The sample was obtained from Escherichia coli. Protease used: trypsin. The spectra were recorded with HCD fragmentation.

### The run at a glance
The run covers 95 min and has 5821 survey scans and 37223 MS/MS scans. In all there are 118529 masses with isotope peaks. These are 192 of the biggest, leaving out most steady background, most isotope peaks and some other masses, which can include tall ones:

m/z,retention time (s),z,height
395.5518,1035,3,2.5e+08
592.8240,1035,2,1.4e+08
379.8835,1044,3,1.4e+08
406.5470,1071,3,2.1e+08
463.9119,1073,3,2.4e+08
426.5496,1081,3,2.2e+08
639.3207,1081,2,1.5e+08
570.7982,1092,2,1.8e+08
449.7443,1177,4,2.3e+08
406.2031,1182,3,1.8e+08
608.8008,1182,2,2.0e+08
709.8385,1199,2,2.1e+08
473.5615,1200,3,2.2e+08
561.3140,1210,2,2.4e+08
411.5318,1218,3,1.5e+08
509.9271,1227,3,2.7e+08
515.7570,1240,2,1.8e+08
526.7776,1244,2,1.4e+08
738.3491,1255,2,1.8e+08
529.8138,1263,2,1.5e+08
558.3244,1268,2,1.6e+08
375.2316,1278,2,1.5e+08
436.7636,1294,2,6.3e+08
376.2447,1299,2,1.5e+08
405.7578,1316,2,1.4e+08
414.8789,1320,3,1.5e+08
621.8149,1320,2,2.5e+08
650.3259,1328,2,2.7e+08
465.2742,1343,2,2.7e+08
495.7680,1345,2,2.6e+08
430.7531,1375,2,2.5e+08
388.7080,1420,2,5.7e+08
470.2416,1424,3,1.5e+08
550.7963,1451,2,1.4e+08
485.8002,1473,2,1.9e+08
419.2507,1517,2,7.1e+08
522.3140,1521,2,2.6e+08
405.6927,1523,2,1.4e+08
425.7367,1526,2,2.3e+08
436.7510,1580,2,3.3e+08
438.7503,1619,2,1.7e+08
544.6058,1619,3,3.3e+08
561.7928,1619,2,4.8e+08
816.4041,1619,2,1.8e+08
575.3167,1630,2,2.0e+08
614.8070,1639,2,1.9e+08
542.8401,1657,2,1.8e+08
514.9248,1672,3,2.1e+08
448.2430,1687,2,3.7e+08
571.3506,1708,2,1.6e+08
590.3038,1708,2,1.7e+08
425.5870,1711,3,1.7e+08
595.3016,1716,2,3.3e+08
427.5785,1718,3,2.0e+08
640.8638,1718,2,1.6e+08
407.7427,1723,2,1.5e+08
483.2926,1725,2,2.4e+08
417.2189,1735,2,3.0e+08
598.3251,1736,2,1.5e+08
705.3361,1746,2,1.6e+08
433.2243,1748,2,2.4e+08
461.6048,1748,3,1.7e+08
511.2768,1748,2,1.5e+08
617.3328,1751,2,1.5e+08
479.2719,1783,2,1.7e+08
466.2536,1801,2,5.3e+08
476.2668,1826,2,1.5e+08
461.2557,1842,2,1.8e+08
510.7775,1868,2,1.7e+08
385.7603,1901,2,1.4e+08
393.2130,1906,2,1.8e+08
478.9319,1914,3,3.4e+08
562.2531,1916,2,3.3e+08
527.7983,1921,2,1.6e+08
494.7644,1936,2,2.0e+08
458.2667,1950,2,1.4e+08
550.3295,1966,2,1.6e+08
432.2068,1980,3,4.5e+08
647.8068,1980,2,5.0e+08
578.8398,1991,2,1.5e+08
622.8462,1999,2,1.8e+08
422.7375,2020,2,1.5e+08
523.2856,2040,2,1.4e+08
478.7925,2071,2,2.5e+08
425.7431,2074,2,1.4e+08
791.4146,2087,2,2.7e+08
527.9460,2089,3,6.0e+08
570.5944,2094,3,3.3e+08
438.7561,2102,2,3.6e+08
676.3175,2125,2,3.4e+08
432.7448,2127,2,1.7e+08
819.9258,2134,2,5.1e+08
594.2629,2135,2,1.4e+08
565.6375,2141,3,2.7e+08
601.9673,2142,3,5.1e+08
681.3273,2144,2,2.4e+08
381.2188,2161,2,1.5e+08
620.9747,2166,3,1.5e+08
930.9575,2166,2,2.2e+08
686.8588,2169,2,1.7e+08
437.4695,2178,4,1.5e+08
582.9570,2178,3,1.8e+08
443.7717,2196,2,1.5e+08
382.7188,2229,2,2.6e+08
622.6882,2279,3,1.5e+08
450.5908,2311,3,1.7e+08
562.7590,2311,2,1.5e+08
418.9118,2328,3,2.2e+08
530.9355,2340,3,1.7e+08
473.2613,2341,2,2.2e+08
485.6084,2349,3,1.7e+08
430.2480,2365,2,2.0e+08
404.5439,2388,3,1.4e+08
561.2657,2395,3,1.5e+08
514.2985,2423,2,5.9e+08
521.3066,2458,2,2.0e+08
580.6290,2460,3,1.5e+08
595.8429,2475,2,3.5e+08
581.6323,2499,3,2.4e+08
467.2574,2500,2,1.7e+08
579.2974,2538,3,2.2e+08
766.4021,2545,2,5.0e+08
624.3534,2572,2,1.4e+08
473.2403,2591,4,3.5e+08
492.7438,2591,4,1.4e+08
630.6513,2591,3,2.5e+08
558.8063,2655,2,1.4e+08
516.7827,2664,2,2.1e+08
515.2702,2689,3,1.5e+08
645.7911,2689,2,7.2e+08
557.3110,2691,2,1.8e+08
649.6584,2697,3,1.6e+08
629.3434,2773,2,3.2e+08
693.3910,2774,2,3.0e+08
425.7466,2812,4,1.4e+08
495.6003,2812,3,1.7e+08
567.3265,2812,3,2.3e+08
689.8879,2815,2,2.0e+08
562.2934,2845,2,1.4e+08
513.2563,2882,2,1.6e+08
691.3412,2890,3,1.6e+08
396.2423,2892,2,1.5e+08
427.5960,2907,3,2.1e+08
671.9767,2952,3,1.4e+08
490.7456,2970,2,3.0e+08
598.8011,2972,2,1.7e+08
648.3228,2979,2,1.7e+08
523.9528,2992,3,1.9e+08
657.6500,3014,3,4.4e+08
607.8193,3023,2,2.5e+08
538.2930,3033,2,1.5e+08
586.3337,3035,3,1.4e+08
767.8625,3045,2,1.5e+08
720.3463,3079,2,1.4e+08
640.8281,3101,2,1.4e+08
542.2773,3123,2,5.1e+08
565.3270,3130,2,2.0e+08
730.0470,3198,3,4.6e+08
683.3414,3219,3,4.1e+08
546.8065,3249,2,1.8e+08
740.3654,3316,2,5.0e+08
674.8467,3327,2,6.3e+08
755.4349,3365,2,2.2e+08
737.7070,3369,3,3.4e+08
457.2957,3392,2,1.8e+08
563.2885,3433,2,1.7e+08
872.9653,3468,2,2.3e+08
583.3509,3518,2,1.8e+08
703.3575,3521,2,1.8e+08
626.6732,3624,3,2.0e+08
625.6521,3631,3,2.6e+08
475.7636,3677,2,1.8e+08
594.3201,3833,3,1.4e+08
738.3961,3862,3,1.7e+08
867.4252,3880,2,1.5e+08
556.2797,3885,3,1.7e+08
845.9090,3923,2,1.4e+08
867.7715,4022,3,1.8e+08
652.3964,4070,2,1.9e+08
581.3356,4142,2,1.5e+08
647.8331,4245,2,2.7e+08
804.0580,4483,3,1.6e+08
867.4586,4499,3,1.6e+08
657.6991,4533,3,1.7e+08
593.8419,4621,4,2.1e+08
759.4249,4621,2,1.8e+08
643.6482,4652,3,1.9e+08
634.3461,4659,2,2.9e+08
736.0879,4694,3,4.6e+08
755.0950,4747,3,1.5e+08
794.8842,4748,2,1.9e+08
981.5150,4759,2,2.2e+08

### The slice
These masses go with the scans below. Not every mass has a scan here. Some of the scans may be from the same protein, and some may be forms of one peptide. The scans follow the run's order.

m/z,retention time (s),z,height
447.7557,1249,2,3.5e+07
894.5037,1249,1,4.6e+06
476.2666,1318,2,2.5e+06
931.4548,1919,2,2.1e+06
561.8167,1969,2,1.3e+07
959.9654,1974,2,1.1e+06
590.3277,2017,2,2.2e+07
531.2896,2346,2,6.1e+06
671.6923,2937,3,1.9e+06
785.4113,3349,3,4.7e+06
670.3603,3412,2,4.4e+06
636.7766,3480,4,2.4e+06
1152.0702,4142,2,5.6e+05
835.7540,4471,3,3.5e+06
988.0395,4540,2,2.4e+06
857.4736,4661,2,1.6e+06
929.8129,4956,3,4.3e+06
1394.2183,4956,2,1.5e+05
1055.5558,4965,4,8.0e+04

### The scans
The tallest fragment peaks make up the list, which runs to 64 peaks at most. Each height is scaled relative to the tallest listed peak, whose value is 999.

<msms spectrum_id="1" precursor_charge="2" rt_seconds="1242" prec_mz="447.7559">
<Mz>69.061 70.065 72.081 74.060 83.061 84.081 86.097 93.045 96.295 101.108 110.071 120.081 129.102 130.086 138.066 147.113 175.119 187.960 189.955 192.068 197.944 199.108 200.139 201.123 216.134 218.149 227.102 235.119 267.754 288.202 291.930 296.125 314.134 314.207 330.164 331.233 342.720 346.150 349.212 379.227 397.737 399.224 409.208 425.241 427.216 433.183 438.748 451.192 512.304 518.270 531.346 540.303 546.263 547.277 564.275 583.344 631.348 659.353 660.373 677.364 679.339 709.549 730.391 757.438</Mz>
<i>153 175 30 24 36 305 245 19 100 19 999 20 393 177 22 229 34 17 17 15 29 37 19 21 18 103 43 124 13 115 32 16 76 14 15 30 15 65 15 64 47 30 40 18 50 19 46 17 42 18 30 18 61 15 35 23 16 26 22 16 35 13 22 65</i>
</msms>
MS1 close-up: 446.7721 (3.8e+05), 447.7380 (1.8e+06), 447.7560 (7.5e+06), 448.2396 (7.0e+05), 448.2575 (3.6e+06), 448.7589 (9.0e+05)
Annotated peaks:
Imm-P 70.065
Imm-K-NH3 84.081
Imm-L/I 86.097
Imm-K 101.108
Imm-H 110.071
y1-H2O 129.102
y1-NH3 130.086
y1 147.113
internal PE-CO 199.108
y2-H2O 200.139
y2-NH3 201.123
y2 218.149
internal PE 227.102
b2 235.119
internal PES-H2O 296.125
internal PES 314.134
y3-NH3 314.207
internal ESL 330.164
y3 331.233
b3-H2O 346.150
y7++ 379.227
internal PESL 427.216
b4-H2O 433.183
precursor-H2O++ 438.748
b4 451.192
y5 531.346
internal PESLL 540.303
b5-H2O 546.263
b5 564.275
b6-H2O 659.353
b6 677.364
b7-H2O 730.391
y7 757.438
Rank 1: HPESLLAK
Confidence: 0.99
Could also be: n/a
Source protein: Isoaspartyl dipeptidase (iadA, P39377)

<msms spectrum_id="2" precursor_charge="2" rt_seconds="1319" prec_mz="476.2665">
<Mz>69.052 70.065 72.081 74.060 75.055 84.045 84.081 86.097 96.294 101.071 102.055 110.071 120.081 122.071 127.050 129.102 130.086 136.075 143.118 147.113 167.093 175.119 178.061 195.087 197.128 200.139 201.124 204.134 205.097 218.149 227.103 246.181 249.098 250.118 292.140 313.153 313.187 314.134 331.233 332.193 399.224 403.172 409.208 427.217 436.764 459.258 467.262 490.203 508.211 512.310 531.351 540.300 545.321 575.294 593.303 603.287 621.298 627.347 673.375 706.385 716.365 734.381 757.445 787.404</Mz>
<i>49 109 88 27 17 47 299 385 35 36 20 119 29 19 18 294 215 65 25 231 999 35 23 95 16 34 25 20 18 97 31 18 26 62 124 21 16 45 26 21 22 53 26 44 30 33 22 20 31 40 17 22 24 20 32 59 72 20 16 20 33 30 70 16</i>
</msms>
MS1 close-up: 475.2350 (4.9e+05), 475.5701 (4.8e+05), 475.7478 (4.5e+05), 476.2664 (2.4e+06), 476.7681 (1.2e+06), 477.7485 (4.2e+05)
Against scan 1, this peptide measures about 57.02 Da heavier. The peaks in common include that scan's y1, y2, y3, y5 and y7. Moved by the same mass: that scan's b2 to 292.140, b4 to 508.211, b5 to 621.298, b6 to 734.381.
Annotated peaks:
Imm-P 70.065
Imm-E-H2O 84.045
Imm-K-NH3 84.081
Imm-L/I 86.097
Imm-E 102.055
Imm-H 110.071
y1-H2O 129.102
y1-NH3 130.086
y1 147.113
a1 167.093
b1 195.087
y2-H2O 200.139
y2-NH3 201.124
y2 218.149
internal PE 227.103
b2 292.140
internal PES 314.134
y3 331.233
b3-H2O 403.172
internal PESL 427.217
precursor-H2O++ 467.262
b4-H2O 490.203
b4 508.211
y5 531.351
internal PESLL 540.300
a5 593.303
b5-H2O 603.287
b5 621.298
a6 706.385
b6-H2O 716.365
b6 734.381
y7 757.445
b7-H2O 787.404
Rank 1: (cam)-HPESLLAK
Confidence: 0.65
Could also be: H(cam)PESLLAK (confidence 0.25)
Source protein: Isoaspartyl dipeptidase (iadA, P39377)

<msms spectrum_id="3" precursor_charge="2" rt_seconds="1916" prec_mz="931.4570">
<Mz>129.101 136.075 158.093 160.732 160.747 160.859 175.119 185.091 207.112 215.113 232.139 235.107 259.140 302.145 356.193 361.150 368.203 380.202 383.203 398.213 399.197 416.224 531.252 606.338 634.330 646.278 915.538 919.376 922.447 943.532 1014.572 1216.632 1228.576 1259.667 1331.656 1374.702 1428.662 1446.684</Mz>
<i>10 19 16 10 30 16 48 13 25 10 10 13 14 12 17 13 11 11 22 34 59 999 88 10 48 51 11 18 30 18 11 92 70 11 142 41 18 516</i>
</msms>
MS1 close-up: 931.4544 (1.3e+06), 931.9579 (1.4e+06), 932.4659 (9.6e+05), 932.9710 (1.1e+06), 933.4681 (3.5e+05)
Annotated peaks:
Imm-Y 136.075
y1-NH3 158.093
y1 175.119
internal PS 185.091
a2 207.112
y2-NH3 215.113
y2 232.139
b2 235.107
y3-NH3 302.145
b4-H2O 361.150
y4-H2O 398.213
y4-NH3 399.197
y4 416.224
y5 531.252
a6 606.338
b6 634.330
y6 646.278
a9 915.538
y9 919.376
precursor-H2O++ 922.447
b9 943.532
b10 1014.572
b12 1216.632
y12 1228.576
b13 1331.656
b14-H2O 1428.662
b14 1446.684
Rank 1: AYSGVRPLVASDDDPSGR
Confidence: 0.99
Could also be: n/a
Source protein: Anaerobic glycerol-3-phosphate dehydrogenase subunit A (glpA, P0A9C1)

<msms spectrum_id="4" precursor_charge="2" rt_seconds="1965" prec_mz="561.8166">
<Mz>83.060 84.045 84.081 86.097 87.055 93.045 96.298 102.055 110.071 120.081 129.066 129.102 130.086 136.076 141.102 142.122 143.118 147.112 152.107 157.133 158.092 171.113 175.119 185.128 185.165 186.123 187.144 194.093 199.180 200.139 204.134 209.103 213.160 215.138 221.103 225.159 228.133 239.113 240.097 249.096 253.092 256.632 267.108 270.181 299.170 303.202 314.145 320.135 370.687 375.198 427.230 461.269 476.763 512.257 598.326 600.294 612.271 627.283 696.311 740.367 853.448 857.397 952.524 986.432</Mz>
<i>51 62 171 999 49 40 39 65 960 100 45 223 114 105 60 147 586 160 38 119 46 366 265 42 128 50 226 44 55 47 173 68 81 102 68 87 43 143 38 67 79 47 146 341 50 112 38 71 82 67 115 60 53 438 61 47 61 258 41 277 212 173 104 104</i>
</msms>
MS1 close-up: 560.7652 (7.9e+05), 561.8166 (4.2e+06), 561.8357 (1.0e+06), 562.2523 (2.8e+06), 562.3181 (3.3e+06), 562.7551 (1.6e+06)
Annotated peaks:
Imm-E-H2O 84.045
Imm-L/I 86.097
Imm-E 102.055
Imm-H 110.071
a2 143.118
y1-NH3 158.092
b2 171.113
y1 175.119
internal IV-CO 185.165
internal HA 209.103
internal IV 213.160
internal DH 253.092
b3 270.181
y5++ 314.145
y6++ 370.687
y3 375.198
y7++ 427.230
y8++ 476.763
y4 512.257
y5 627.283
y6 740.367
y7 853.448
y8 952.524
Rank 1: GIVLLDHAER
Confidence: 0.99
Could also be: n/a
Source protein: Anaerobic glycerol-3-phosphate dehydrogenase subunit A (glpA, P0A9C1)

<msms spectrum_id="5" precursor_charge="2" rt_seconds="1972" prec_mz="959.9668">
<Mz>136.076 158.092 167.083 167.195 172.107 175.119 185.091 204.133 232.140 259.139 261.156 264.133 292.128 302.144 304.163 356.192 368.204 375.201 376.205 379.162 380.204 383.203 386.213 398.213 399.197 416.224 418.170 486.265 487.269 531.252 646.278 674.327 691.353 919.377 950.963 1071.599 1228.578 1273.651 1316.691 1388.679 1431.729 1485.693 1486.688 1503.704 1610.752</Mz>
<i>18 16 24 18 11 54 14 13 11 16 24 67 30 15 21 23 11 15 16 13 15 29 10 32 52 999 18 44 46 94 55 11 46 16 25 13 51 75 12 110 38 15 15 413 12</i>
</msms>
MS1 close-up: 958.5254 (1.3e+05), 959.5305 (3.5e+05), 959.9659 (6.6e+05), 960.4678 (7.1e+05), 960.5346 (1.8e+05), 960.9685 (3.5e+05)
Relative to scan 3, this peptide measures about 57.02 Da heavier. Recurring here: that scan's y1, y2, y4, y5, y6, y9 and y12. Shifted by that mass: that scan's b2 to 292.128, b6 to 691.353, b10 to 1071.599, b12 to 1273.651, b13 to 1388.679.
Annotated peaks:
Imm-Y 136.076
y1-NH3 158.092
internal PS-H2O 167.083
y1 175.119
internal PS 185.091
y2 232.140
a2 264.133
b2 292.128
y3-NH3 302.144
b3 379.162
y4-H2O 398.213
y4-NH3 399.197
y4 416.224
b4-H2O 418.170
y5 531.252
y6 646.278
b6-NH3 674.327
b6 691.353
y9 919.377
precursor-H2O++ 950.963
b10 1071.599
y12 1228.578
b12 1273.651
b13 1388.679
b14-H2O 1485.693
b14-NH3 1486.688
b14 1503.704
Rank 1: (cam)-AYSGVRPLVASDDDPSGR
Confidence: 0.75
Could also be: n/a
Source protein: Anaerobic glycerol-3-phosphate dehydrogenase subunit A (glpA, P0A9C1), if the peptide is right

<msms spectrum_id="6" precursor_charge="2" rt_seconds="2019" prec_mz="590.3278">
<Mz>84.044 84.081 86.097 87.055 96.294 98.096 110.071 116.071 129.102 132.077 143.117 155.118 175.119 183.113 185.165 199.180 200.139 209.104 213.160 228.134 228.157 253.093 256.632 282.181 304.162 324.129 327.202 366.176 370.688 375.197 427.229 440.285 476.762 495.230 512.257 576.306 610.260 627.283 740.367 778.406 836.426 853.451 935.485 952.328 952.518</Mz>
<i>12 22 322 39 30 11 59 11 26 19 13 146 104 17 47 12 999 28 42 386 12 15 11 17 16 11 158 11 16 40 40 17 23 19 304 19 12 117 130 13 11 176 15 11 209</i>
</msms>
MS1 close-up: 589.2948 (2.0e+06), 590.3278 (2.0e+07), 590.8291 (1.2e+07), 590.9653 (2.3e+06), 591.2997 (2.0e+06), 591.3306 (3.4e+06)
Compared with scan 4, this peptide measures about 57.02 Da heavier. Recurring here: that scan's y4, y5, y6, y6++, y7, y7++, y8 and y8++. Moved by the same mass: scan 4's b2 to 228.134, b3 to 327.202.
Annotated peaks:
Imm-E-H2O 84.044
Imm-L/I 86.097
a1 87.055
Imm-H 110.071
y1 175.119
internal IV-CO 185.165
a2 200.139
internal HA 209.104
internal IV 213.160
b2 228.134
internal DH 253.093
y2 304.162
internal DHA 324.129
b3 327.202
internal LDH 366.176
y6++ 370.688
y3 375.197
y7++ 427.229
b4 440.285
y8++ 476.762
y4-NH3 495.230
y4 512.257
y5-NH3 610.260
y5 627.283
y6 740.367
y7-NH3 836.426
y7 853.451
y8-NH3 935.485
y8 952.518
Rank 1: (cam)-GIVLLDHAER
Confidence: 0.70
Could also be: n/a
Source protein: Anaerobic glycerol-3-phosphate dehydrogenase subunit A (glpA, P0A9C1), if the peptide is right

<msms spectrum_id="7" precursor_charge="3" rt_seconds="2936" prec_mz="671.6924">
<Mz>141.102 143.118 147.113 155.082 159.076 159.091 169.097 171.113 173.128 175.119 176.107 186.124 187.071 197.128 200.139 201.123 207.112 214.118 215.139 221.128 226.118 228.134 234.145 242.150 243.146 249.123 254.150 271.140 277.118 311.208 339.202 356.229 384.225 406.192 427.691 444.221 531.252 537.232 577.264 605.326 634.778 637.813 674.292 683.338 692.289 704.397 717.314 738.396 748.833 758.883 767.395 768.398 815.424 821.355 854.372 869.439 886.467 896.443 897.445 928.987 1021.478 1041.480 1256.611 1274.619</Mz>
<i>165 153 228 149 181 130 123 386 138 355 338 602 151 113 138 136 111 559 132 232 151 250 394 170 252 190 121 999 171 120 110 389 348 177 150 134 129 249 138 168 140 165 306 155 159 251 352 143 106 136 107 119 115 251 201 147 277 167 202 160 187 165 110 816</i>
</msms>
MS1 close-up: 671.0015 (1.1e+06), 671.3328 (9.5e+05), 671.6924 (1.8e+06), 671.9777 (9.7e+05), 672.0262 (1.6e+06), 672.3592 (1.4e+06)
Annotated peaks:
internal GL-CO 143.118
y1 147.113
internal PG 155.082
internal GL 171.113
internal VT-CO 173.128
a2 186.124
internal VT 201.123
b2 214.118
internal GGL 228.134
y2 234.145
a3 243.146
internal PGV 254.150
b3 271.140
a4 356.229
b4 384.225
y4 406.192
y5 537.232
y12++ 637.813
y6 674.292
y15++ 758.883
y16++ 815.424
y7 821.355
y19++ 928.987
y9 1021.478
y12-H2O 1256.611
y12 1274.619
Rank 1: (cam)-VGGLLGGKPGVTVFHMGDSK
Confidence: 0.85
Could also be: n/a
Source protein: Isoaspartyl dipeptidase (iadA, P39377)

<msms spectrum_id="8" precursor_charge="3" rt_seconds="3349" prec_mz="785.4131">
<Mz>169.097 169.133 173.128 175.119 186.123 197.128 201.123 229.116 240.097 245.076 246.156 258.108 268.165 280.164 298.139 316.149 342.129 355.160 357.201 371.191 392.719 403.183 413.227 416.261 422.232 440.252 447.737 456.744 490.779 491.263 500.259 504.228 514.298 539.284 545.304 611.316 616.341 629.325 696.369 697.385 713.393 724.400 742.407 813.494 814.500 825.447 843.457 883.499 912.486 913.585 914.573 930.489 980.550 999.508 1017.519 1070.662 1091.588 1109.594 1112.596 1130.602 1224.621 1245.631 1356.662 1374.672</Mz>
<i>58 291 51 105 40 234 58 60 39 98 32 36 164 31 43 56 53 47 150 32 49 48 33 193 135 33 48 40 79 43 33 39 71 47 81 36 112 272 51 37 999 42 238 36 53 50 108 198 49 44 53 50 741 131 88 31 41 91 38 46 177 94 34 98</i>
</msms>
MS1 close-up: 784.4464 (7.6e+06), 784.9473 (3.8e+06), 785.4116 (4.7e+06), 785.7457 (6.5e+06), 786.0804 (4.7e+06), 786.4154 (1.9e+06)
Annotated peaks:
internal AP 169.097
internal PV-CO 169.133
internal SI-CO 173.128
y1 175.119
b1 186.123
internal PV 197.128
internal SI 201.123
internal ID 229.116
internal AEG-H2O 240.097
internal DE 245.076
y2 246.156
internal AEG 258.108
internal PVA 268.165
internal PAE 298.139
internal SID 316.149
internal DEP 342.129
internal PAEG 355.160
y7++ 357.201
internal AEGI 371.191
y8++ 392.719
internal SSID 403.183
b8-H2O++ 413.227
y4 416.261
b8++ 422.232
b9-H2O++ 456.744
y10++ 490.779
b10-H2O++ 500.259
b5 514.298
internal PAEGIA 539.284
y5 545.304
b6-H2O 611.316
y6 616.341
b6 629.325
y7-NH3 696.369
y7 713.393
b7-H2O 724.400
b7 742.407
b8-H2O 825.447
b8 843.457
y9 883.499
b9-H2O 912.486
b9 930.489
y10 980.550
b10-H2O 999.508
b10 1017.519
y11-H2O 1091.588
y11 1109.594
b11-H2O 1112.596
b11 1130.602
y12 1224.621
b12 1245.631
b13-H2O 1356.662
b13 1374.672
Rank 1: (cam)-KGGTIDITSSIDEPVAPAEGIAR
Confidence: 0.70
Could also be: n/a
Source protein: Isoaspartyl dipeptidase (iadA, P39377), if the peptide is right

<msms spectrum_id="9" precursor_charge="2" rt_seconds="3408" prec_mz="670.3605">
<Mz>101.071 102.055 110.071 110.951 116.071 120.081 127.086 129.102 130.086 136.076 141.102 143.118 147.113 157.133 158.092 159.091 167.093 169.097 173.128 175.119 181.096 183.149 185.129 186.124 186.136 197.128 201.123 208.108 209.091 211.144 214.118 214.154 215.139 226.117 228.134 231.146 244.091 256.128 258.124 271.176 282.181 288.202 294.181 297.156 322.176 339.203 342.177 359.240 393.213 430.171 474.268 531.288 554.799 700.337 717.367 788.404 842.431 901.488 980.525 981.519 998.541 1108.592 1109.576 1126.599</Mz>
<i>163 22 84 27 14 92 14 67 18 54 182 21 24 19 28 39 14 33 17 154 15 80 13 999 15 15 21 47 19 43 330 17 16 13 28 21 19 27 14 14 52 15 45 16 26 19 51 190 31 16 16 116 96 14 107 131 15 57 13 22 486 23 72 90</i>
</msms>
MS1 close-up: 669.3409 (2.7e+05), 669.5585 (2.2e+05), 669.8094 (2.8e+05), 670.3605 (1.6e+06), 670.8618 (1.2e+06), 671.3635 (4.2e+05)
Annotated peaks:
Imm-Q 101.071
internal IA-CO 157.133
y1-NH3 158.092
Imm-W 159.091
y1 175.119
internal PI-CO 183.149
internal IA 185.129
a2 186.124
internal PI 211.144
b2 214.118
internal QP 226.117
internal VQ 228.134
internal GDA 244.091
internal AW 258.124
y2-NH3 271.176
internal PIA 282.181
y2 288.202
internal QPI 339.203
b3 342.177
y3 359.240
internal AWGD 430.171
y4 474.268
y5 531.288
y10-H2O++ 554.799
y6-NH3 700.337
y6 717.367
y7 788.404
y8 901.488
y9-H2O 980.525
y9-NH3 981.519
y9 998.541
y10-H2O 1108.592
y10-NH3 1109.576
y10 1126.599
Rank 1: (cam)-GVQPIAWGDALR
Confidence: 0.70
Could also be: n/a
Source protein: Anaerobic glycerol-3-phosphate dehydrogenase subunit A (glpA, P0A9C1), if the peptide is right

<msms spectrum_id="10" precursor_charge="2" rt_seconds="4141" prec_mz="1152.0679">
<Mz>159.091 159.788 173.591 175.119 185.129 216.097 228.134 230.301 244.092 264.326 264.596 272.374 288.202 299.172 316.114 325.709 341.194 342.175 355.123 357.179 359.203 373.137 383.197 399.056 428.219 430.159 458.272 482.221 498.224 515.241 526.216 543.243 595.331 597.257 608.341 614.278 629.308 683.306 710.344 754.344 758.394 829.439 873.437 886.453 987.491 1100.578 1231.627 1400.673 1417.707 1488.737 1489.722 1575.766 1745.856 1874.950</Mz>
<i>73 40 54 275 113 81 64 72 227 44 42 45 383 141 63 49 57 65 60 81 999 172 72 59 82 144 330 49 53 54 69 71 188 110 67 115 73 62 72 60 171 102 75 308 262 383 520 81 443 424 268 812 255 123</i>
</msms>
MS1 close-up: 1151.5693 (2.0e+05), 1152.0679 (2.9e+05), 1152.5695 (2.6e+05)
Annotated peaks:
Imm-W 159.091
y1 175.119
b2 185.129
internal NE-CO 216.097
internal LN 228.134
internal NE 244.092
b3 299.172
internal EEG 316.114
y3-H2O 341.194
y3-NH3 342.175
internal NEE-H2O 355.123
internal LNE 357.179
y3 359.203
internal NEE 373.137
b4 428.219
internal NEEG 430.159
y4 458.272
y5 595.331
b6-NH3 597.257
b6 614.278
b7-NH3 710.344
y6 758.394
y7 829.439
y16++ 873.437
y8 886.453
y9 987.491
y10 1100.578
y11 1231.627
y12-NH3 1400.673
y12 1417.707
y13 1488.737
y14 1575.766
y16 1745.856
Rank 1: ALNEEGISAWMLTGAYHVPSR picked at isotope +1
Confidence: 0.99
Could also be: n/a
Source protein: Isoaspartyl dipeptidase (iadA, P39377)

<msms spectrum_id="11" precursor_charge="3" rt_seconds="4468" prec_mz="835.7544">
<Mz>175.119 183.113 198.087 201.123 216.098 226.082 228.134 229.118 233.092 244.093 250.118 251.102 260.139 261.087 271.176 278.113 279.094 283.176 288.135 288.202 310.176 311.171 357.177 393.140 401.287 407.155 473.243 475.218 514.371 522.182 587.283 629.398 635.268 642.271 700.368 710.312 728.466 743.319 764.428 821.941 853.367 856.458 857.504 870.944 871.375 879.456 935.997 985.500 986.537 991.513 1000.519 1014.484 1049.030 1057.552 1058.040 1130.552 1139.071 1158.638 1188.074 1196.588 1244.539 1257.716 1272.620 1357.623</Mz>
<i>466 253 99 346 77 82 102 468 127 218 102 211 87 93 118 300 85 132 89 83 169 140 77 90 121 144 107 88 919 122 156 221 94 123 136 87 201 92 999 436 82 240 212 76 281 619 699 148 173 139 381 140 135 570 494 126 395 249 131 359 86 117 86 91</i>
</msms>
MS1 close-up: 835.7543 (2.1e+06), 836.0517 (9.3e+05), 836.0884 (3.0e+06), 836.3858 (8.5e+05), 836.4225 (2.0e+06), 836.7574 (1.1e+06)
Annotated peaks:
y1 175.119
a2 201.123
internal NE-CO 216.098
internal NE-H2O 226.082
b2 229.118
internal NE 244.093
internal YN-CO 250.118
y2-NH3 271.176
internal YN 278.113
y2 288.202
internal NEI 357.177
internal DYN 393.140
y3 401.287
internal YNE 407.155
y4 514.371
internal DYNE 522.182
y5 629.398
b5 635.268
y6 728.466
y13++ 764.428
y14++ 821.941
y7 857.504
y15-NH3++ 870.944
y15++ 879.456
y16++ 935.997
y17-H2O++ 991.513
y17++ 1000.519
y18-NH3++ 1049.030
y19-NH3++ 1130.552
y19++ 1139.071
y10 1158.638
y20-NH3++ 1188.074
y20++ 1196.588
y11 1257.716
Rank 1: IDYNEIDDNRVTAEEVDILLR
Confidence: 0.99
Could also be: n/a
Source protein: Anaerobic glycerol-3-phosphate dehydrogenase subunit A (glpA, P0A9C1)

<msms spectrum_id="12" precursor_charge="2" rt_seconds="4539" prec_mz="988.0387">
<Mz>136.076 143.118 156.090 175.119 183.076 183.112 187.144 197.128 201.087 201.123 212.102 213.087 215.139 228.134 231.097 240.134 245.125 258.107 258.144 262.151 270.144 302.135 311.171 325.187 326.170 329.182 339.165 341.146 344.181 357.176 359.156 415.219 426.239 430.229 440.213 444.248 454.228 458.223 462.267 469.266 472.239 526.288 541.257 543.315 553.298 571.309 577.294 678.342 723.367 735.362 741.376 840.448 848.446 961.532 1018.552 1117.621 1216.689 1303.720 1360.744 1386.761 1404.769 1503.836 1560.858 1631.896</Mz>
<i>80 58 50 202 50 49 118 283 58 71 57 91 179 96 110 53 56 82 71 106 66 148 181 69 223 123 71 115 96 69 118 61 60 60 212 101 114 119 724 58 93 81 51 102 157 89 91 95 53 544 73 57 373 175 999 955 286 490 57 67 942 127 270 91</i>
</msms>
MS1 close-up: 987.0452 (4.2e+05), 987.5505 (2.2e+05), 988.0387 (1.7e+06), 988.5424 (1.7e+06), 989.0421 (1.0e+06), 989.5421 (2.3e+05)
Annotated peaks:
y1 175.119
internal EA-H2O 183.076
internal VT-H2O 183.112
a2 187.144
b2-H2O 197.128
internal EA 201.087
internal VT 201.123
internal TE-H2O 213.087
b2 215.139
internal AGV 228.134
internal TE 231.097
internal GVT-H2O 240.134
y2-NH3 245.125
internal EAG 258.107
internal GVT 258.144
y2 262.151
internal TEA 302.135
b3-H2O 326.170
internal AGVT 329.182
b3 344.181
internal EAGV 357.176
internal TEAG 359.156
b4 415.219
a5 444.248
b5-H2O 454.228
y4 462.267
b5 472.239
a6 543.315
b6-H2O 553.298
b6 571.309
y5 577.294
y6 678.342
y7 735.362
b8-H2O 741.376
b9-H2O 840.448
y8 848.446
y9 961.532
y10 1018.552
y11 1117.621
y12 1216.689
y13 1303.720
y14-H2O 1386.761
y14 1404.769
y15 1503.836
y16 1560.858
y17 1631.896
Rank 1: LTEAGVTSVVGLLGTDSISR
Confidence: 0.99
Could also be: n/a
Source protein: Isoaspartyl dipeptidase (iadA, P39377)

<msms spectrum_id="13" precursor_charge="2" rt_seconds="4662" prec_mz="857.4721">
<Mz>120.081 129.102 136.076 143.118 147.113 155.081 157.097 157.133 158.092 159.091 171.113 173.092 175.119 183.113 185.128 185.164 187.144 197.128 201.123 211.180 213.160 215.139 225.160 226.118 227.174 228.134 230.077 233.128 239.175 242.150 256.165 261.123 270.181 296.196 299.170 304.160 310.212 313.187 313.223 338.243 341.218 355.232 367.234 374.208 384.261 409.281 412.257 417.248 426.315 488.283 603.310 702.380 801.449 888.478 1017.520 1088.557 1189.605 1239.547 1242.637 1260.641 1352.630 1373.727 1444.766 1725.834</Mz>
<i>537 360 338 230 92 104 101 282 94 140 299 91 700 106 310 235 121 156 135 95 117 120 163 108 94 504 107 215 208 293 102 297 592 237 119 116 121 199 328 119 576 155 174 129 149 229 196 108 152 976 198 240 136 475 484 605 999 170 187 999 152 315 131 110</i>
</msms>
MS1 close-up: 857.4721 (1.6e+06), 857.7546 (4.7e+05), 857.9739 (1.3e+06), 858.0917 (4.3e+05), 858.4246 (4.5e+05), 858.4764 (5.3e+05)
Annotated peaks:
internal GV-CO 129.102
a2 143.118
internal AT-H2O 155.081
internal GV 157.097
internal AL-CO 157.133
y1-NH3 158.092
b2 171.113
internal AT 173.092
y1 175.119
internal AL 185.128
internal GVA 228.134
internal ALA 256.165
b3 270.181
y2 304.160
a4 313.223
b4 341.218
internal VALA 355.232
y3 417.248
y4 488.283
y5 603.310
y6 702.380
y7 801.449
y8 888.478
y9 1017.520
y10 1088.557
y11 1189.605
y12-H2O 1242.637
y12 1260.641
y13 1373.727
y14 1444.766
Rank 1: LGVALATAESVVDAIER
Confidence: 0.99
Could also be: n/a
Source protein: Formate-dependent phosphoribosylglycinamide formyltransferase (purT, Q8XCJ9)

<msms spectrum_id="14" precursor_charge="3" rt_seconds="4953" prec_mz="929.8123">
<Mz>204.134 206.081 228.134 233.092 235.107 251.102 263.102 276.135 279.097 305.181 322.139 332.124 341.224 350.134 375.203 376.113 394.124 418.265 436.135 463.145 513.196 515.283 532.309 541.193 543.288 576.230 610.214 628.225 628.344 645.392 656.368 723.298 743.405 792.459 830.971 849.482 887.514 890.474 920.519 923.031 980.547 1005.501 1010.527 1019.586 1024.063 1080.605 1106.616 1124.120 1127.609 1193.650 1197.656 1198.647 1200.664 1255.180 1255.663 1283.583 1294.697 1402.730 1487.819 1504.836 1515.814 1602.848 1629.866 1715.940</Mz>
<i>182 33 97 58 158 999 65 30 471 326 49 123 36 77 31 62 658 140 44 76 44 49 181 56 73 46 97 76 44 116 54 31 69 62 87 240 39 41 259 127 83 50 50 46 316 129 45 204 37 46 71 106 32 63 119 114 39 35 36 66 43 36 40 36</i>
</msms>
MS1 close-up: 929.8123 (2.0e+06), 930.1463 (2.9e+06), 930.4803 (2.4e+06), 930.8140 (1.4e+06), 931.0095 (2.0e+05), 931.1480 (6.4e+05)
Annotated peaks:
y2 204.134
internal LN 228.134
internal FS 235.107
a2 251.102
internal DF 263.102
internal AGF 276.135
b2 279.097
y3 305.181
internal DFS-H2O 332.124
internal DFS 350.134
internal FLN 375.203
b3-H2O 376.113
b3 394.124
y4 418.265
a4 513.196
y5-NH3 515.283
y5 532.309
b4 541.193
b5-H2O 610.214
b5 628.225
y6 645.392
b6-H2O 723.298
y7 792.459
y16++ 830.971
y8 849.482
y17++ 887.514
y9 920.519
y18++ 923.031
y19++ 980.547
y10 1019.586
y20++ 1024.063
y21++ 1080.605
y11 1106.616
y22++ 1124.120
y12 1193.650
y23++ 1197.656
b11 1283.583
y13 1294.697
y15-NH3 1487.819
y15 1504.836
Rank 1: DYDFSISDALRPLTSSVAGFLNLTGK
Confidence: 0.99
Could also be: n/a
Source protein: Isoaspartyl dipeptidase (iadA, P39377)

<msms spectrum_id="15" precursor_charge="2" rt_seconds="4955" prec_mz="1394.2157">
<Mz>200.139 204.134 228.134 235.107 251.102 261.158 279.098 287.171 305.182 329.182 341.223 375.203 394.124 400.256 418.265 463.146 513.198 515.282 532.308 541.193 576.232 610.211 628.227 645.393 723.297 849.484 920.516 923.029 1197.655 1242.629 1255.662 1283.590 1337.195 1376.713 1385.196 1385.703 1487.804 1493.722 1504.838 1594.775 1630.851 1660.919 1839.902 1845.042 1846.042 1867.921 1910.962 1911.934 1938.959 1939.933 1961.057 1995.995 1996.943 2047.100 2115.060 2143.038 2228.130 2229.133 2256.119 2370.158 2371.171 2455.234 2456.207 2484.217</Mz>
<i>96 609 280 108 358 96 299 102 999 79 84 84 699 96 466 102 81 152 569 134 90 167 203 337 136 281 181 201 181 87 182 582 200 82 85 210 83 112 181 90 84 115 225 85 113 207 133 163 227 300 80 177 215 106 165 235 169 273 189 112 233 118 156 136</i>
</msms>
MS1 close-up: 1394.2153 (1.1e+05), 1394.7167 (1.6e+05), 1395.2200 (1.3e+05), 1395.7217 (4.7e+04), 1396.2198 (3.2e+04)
The same neutral mass as scan 14, in a different charge state and at about the same time. Shared peaks include that scan's y4, y5, y6, y8, y9, y15, y18++ and y23++.
Annotated peaks:
internal LN-CO 200.139
y2 204.134
internal LN 228.134
internal FS 235.107
a2 251.102
internal FL 261.158
b2 279.098
y3-H2O 287.171
y3 305.182
internal NLT 329.182
internal FLN 375.203
b3 394.124
y4-H2O 400.256
y4 418.265
a4 513.198
y5-NH3 515.282
y5 532.308
b4 541.193
b5-H2O 610.211
b5 628.227
y6 645.393
b6-H2O 723.297
y8 849.484
y9 920.516
y18++ 923.029
y23++ 1197.655
b11 1283.590
precursor-H2O++ 1385.196
precursor-NH3++ 1385.703
y15-NH3 1487.804
b13 1493.722
y15 1504.838
b14 1594.775
a17 1839.902
b17 1867.921
b18 1938.959
y20 2047.100
b20 2143.038
a21 2228.130
a21 isotope 2229.133
b21 2256.119
b22 2370.158
b22 isotope 2371.171
Rank 1: DYDFSISDALRPLTSSVAGFLNLTGK
Confidence: 0.99
Could also be: n/a
Source protein: Isoaspartyl dipeptidase (iadA, P39377)

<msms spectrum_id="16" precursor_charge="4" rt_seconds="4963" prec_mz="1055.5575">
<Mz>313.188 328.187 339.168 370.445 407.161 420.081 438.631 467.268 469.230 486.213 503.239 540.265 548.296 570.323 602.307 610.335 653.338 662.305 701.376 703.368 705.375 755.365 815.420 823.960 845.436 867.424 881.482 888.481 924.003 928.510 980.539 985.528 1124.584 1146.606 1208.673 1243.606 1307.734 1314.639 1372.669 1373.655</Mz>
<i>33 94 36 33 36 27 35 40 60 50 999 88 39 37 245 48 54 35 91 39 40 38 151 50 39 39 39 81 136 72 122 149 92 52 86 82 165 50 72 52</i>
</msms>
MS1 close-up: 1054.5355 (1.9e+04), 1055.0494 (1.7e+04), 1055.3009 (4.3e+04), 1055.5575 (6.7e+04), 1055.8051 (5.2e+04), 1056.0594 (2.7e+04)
Annotated peaks:
internal NVV 313.188
b3 328.187
internal PEIE 469.230
y4-NH3 486.213
y4 503.239
internal PEIEA 540.265
b9++ 548.296
y5 602.307
internal PHYIV 610.335
y6 701.376
y7 815.420
b14++ 823.960
b15++ 888.481
b16++ 924.003
y8 928.510
b17++ 980.539
y9 985.528
b10 1208.673
y11 1243.606
b11 1307.734
y12 1372.669
Rank 1: VVELEKPHYIVPEIEAIATDMLIQLEEEGLNVVPC(cam)AR picked at isotope +2
Confidence: 0.90
Could also be: n/a
Source protein: Formate-dependent phosphoribosylglycinamide formyltransferase (purT, Q8XCJ9)

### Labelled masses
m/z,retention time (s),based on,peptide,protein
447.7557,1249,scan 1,HPESLLAK,iadA
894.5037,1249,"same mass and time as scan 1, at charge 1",HPESLLAK,iadA
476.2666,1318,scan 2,(cam)-HPESLLAK (site uncertain),iadA
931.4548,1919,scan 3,AYSGVRPLVASDDDPSGR,glpA
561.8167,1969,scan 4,GIVLLDHAER,glpA
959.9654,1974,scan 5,(cam)-AYSGVRPLVASDDDPSGR (uncertain),"glpA, if the peptide is right"
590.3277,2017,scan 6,(cam)-GIVLLDHAER (uncertain),"glpA, if the peptide is right"
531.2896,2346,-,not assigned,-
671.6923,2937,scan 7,(cam)-VGGLLGGKPGVTVFHMGDSK,iadA
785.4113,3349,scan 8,(cam)-KGGTIDITSSIDEPVAPAEGIAR (uncertain),"iadA, if the peptide is right"
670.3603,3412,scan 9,(cam)-GVQPIAWGDALR (uncertain),"glpA, if the peptide is right"
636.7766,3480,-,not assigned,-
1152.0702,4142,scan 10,ALNEEGISAWMLTGAYHVPSR picked at isotope +1,iadA
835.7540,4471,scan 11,IDYNEIDDNRVTAEEVDILLR,glpA
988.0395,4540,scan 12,LTEAGVTSVVGLLGTDSISR,iadA
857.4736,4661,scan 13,LGVALATAESVVDAIER,purT
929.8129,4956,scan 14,DYDFSISDALRPLTSSVAGFLNLTGK,iadA
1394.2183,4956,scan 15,DYDFSISDALRPLTSSVAGFLNLTGK,iadA
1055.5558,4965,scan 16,VVELEKPHYIVPEIEAIATDMLIQLEEEGLNVVPC(cam)AR picked at isotope +2,purT

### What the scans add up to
- Scans 1, 2, 7, 10, 12, 14 and 15: 5 peptides of Isoaspartyl dipeptidase (iadA, P39377). These scans cover residues 92-119, 122-142, 187-206 and 320-345 of its 390 residues. Scan 8 may belong here too.
- Scans 3, 4 and 11: 3 peptides of Anaerobic glycerol-3-phosphate dehydrogenase subunit A (glpA, P0A9C1). These scans cover residues 273-293, 310-327 and 332-341 of its 542 residues. Scans 5, 6 and 9 may belong here too.
- Scans 13 and 16: 2 peptides of Formate-dependent phosphoribosylglycinamide formyltransferase (purT, Q8XCJ9). These scans cover residues 70-106 and 364-380 of its 392 residues.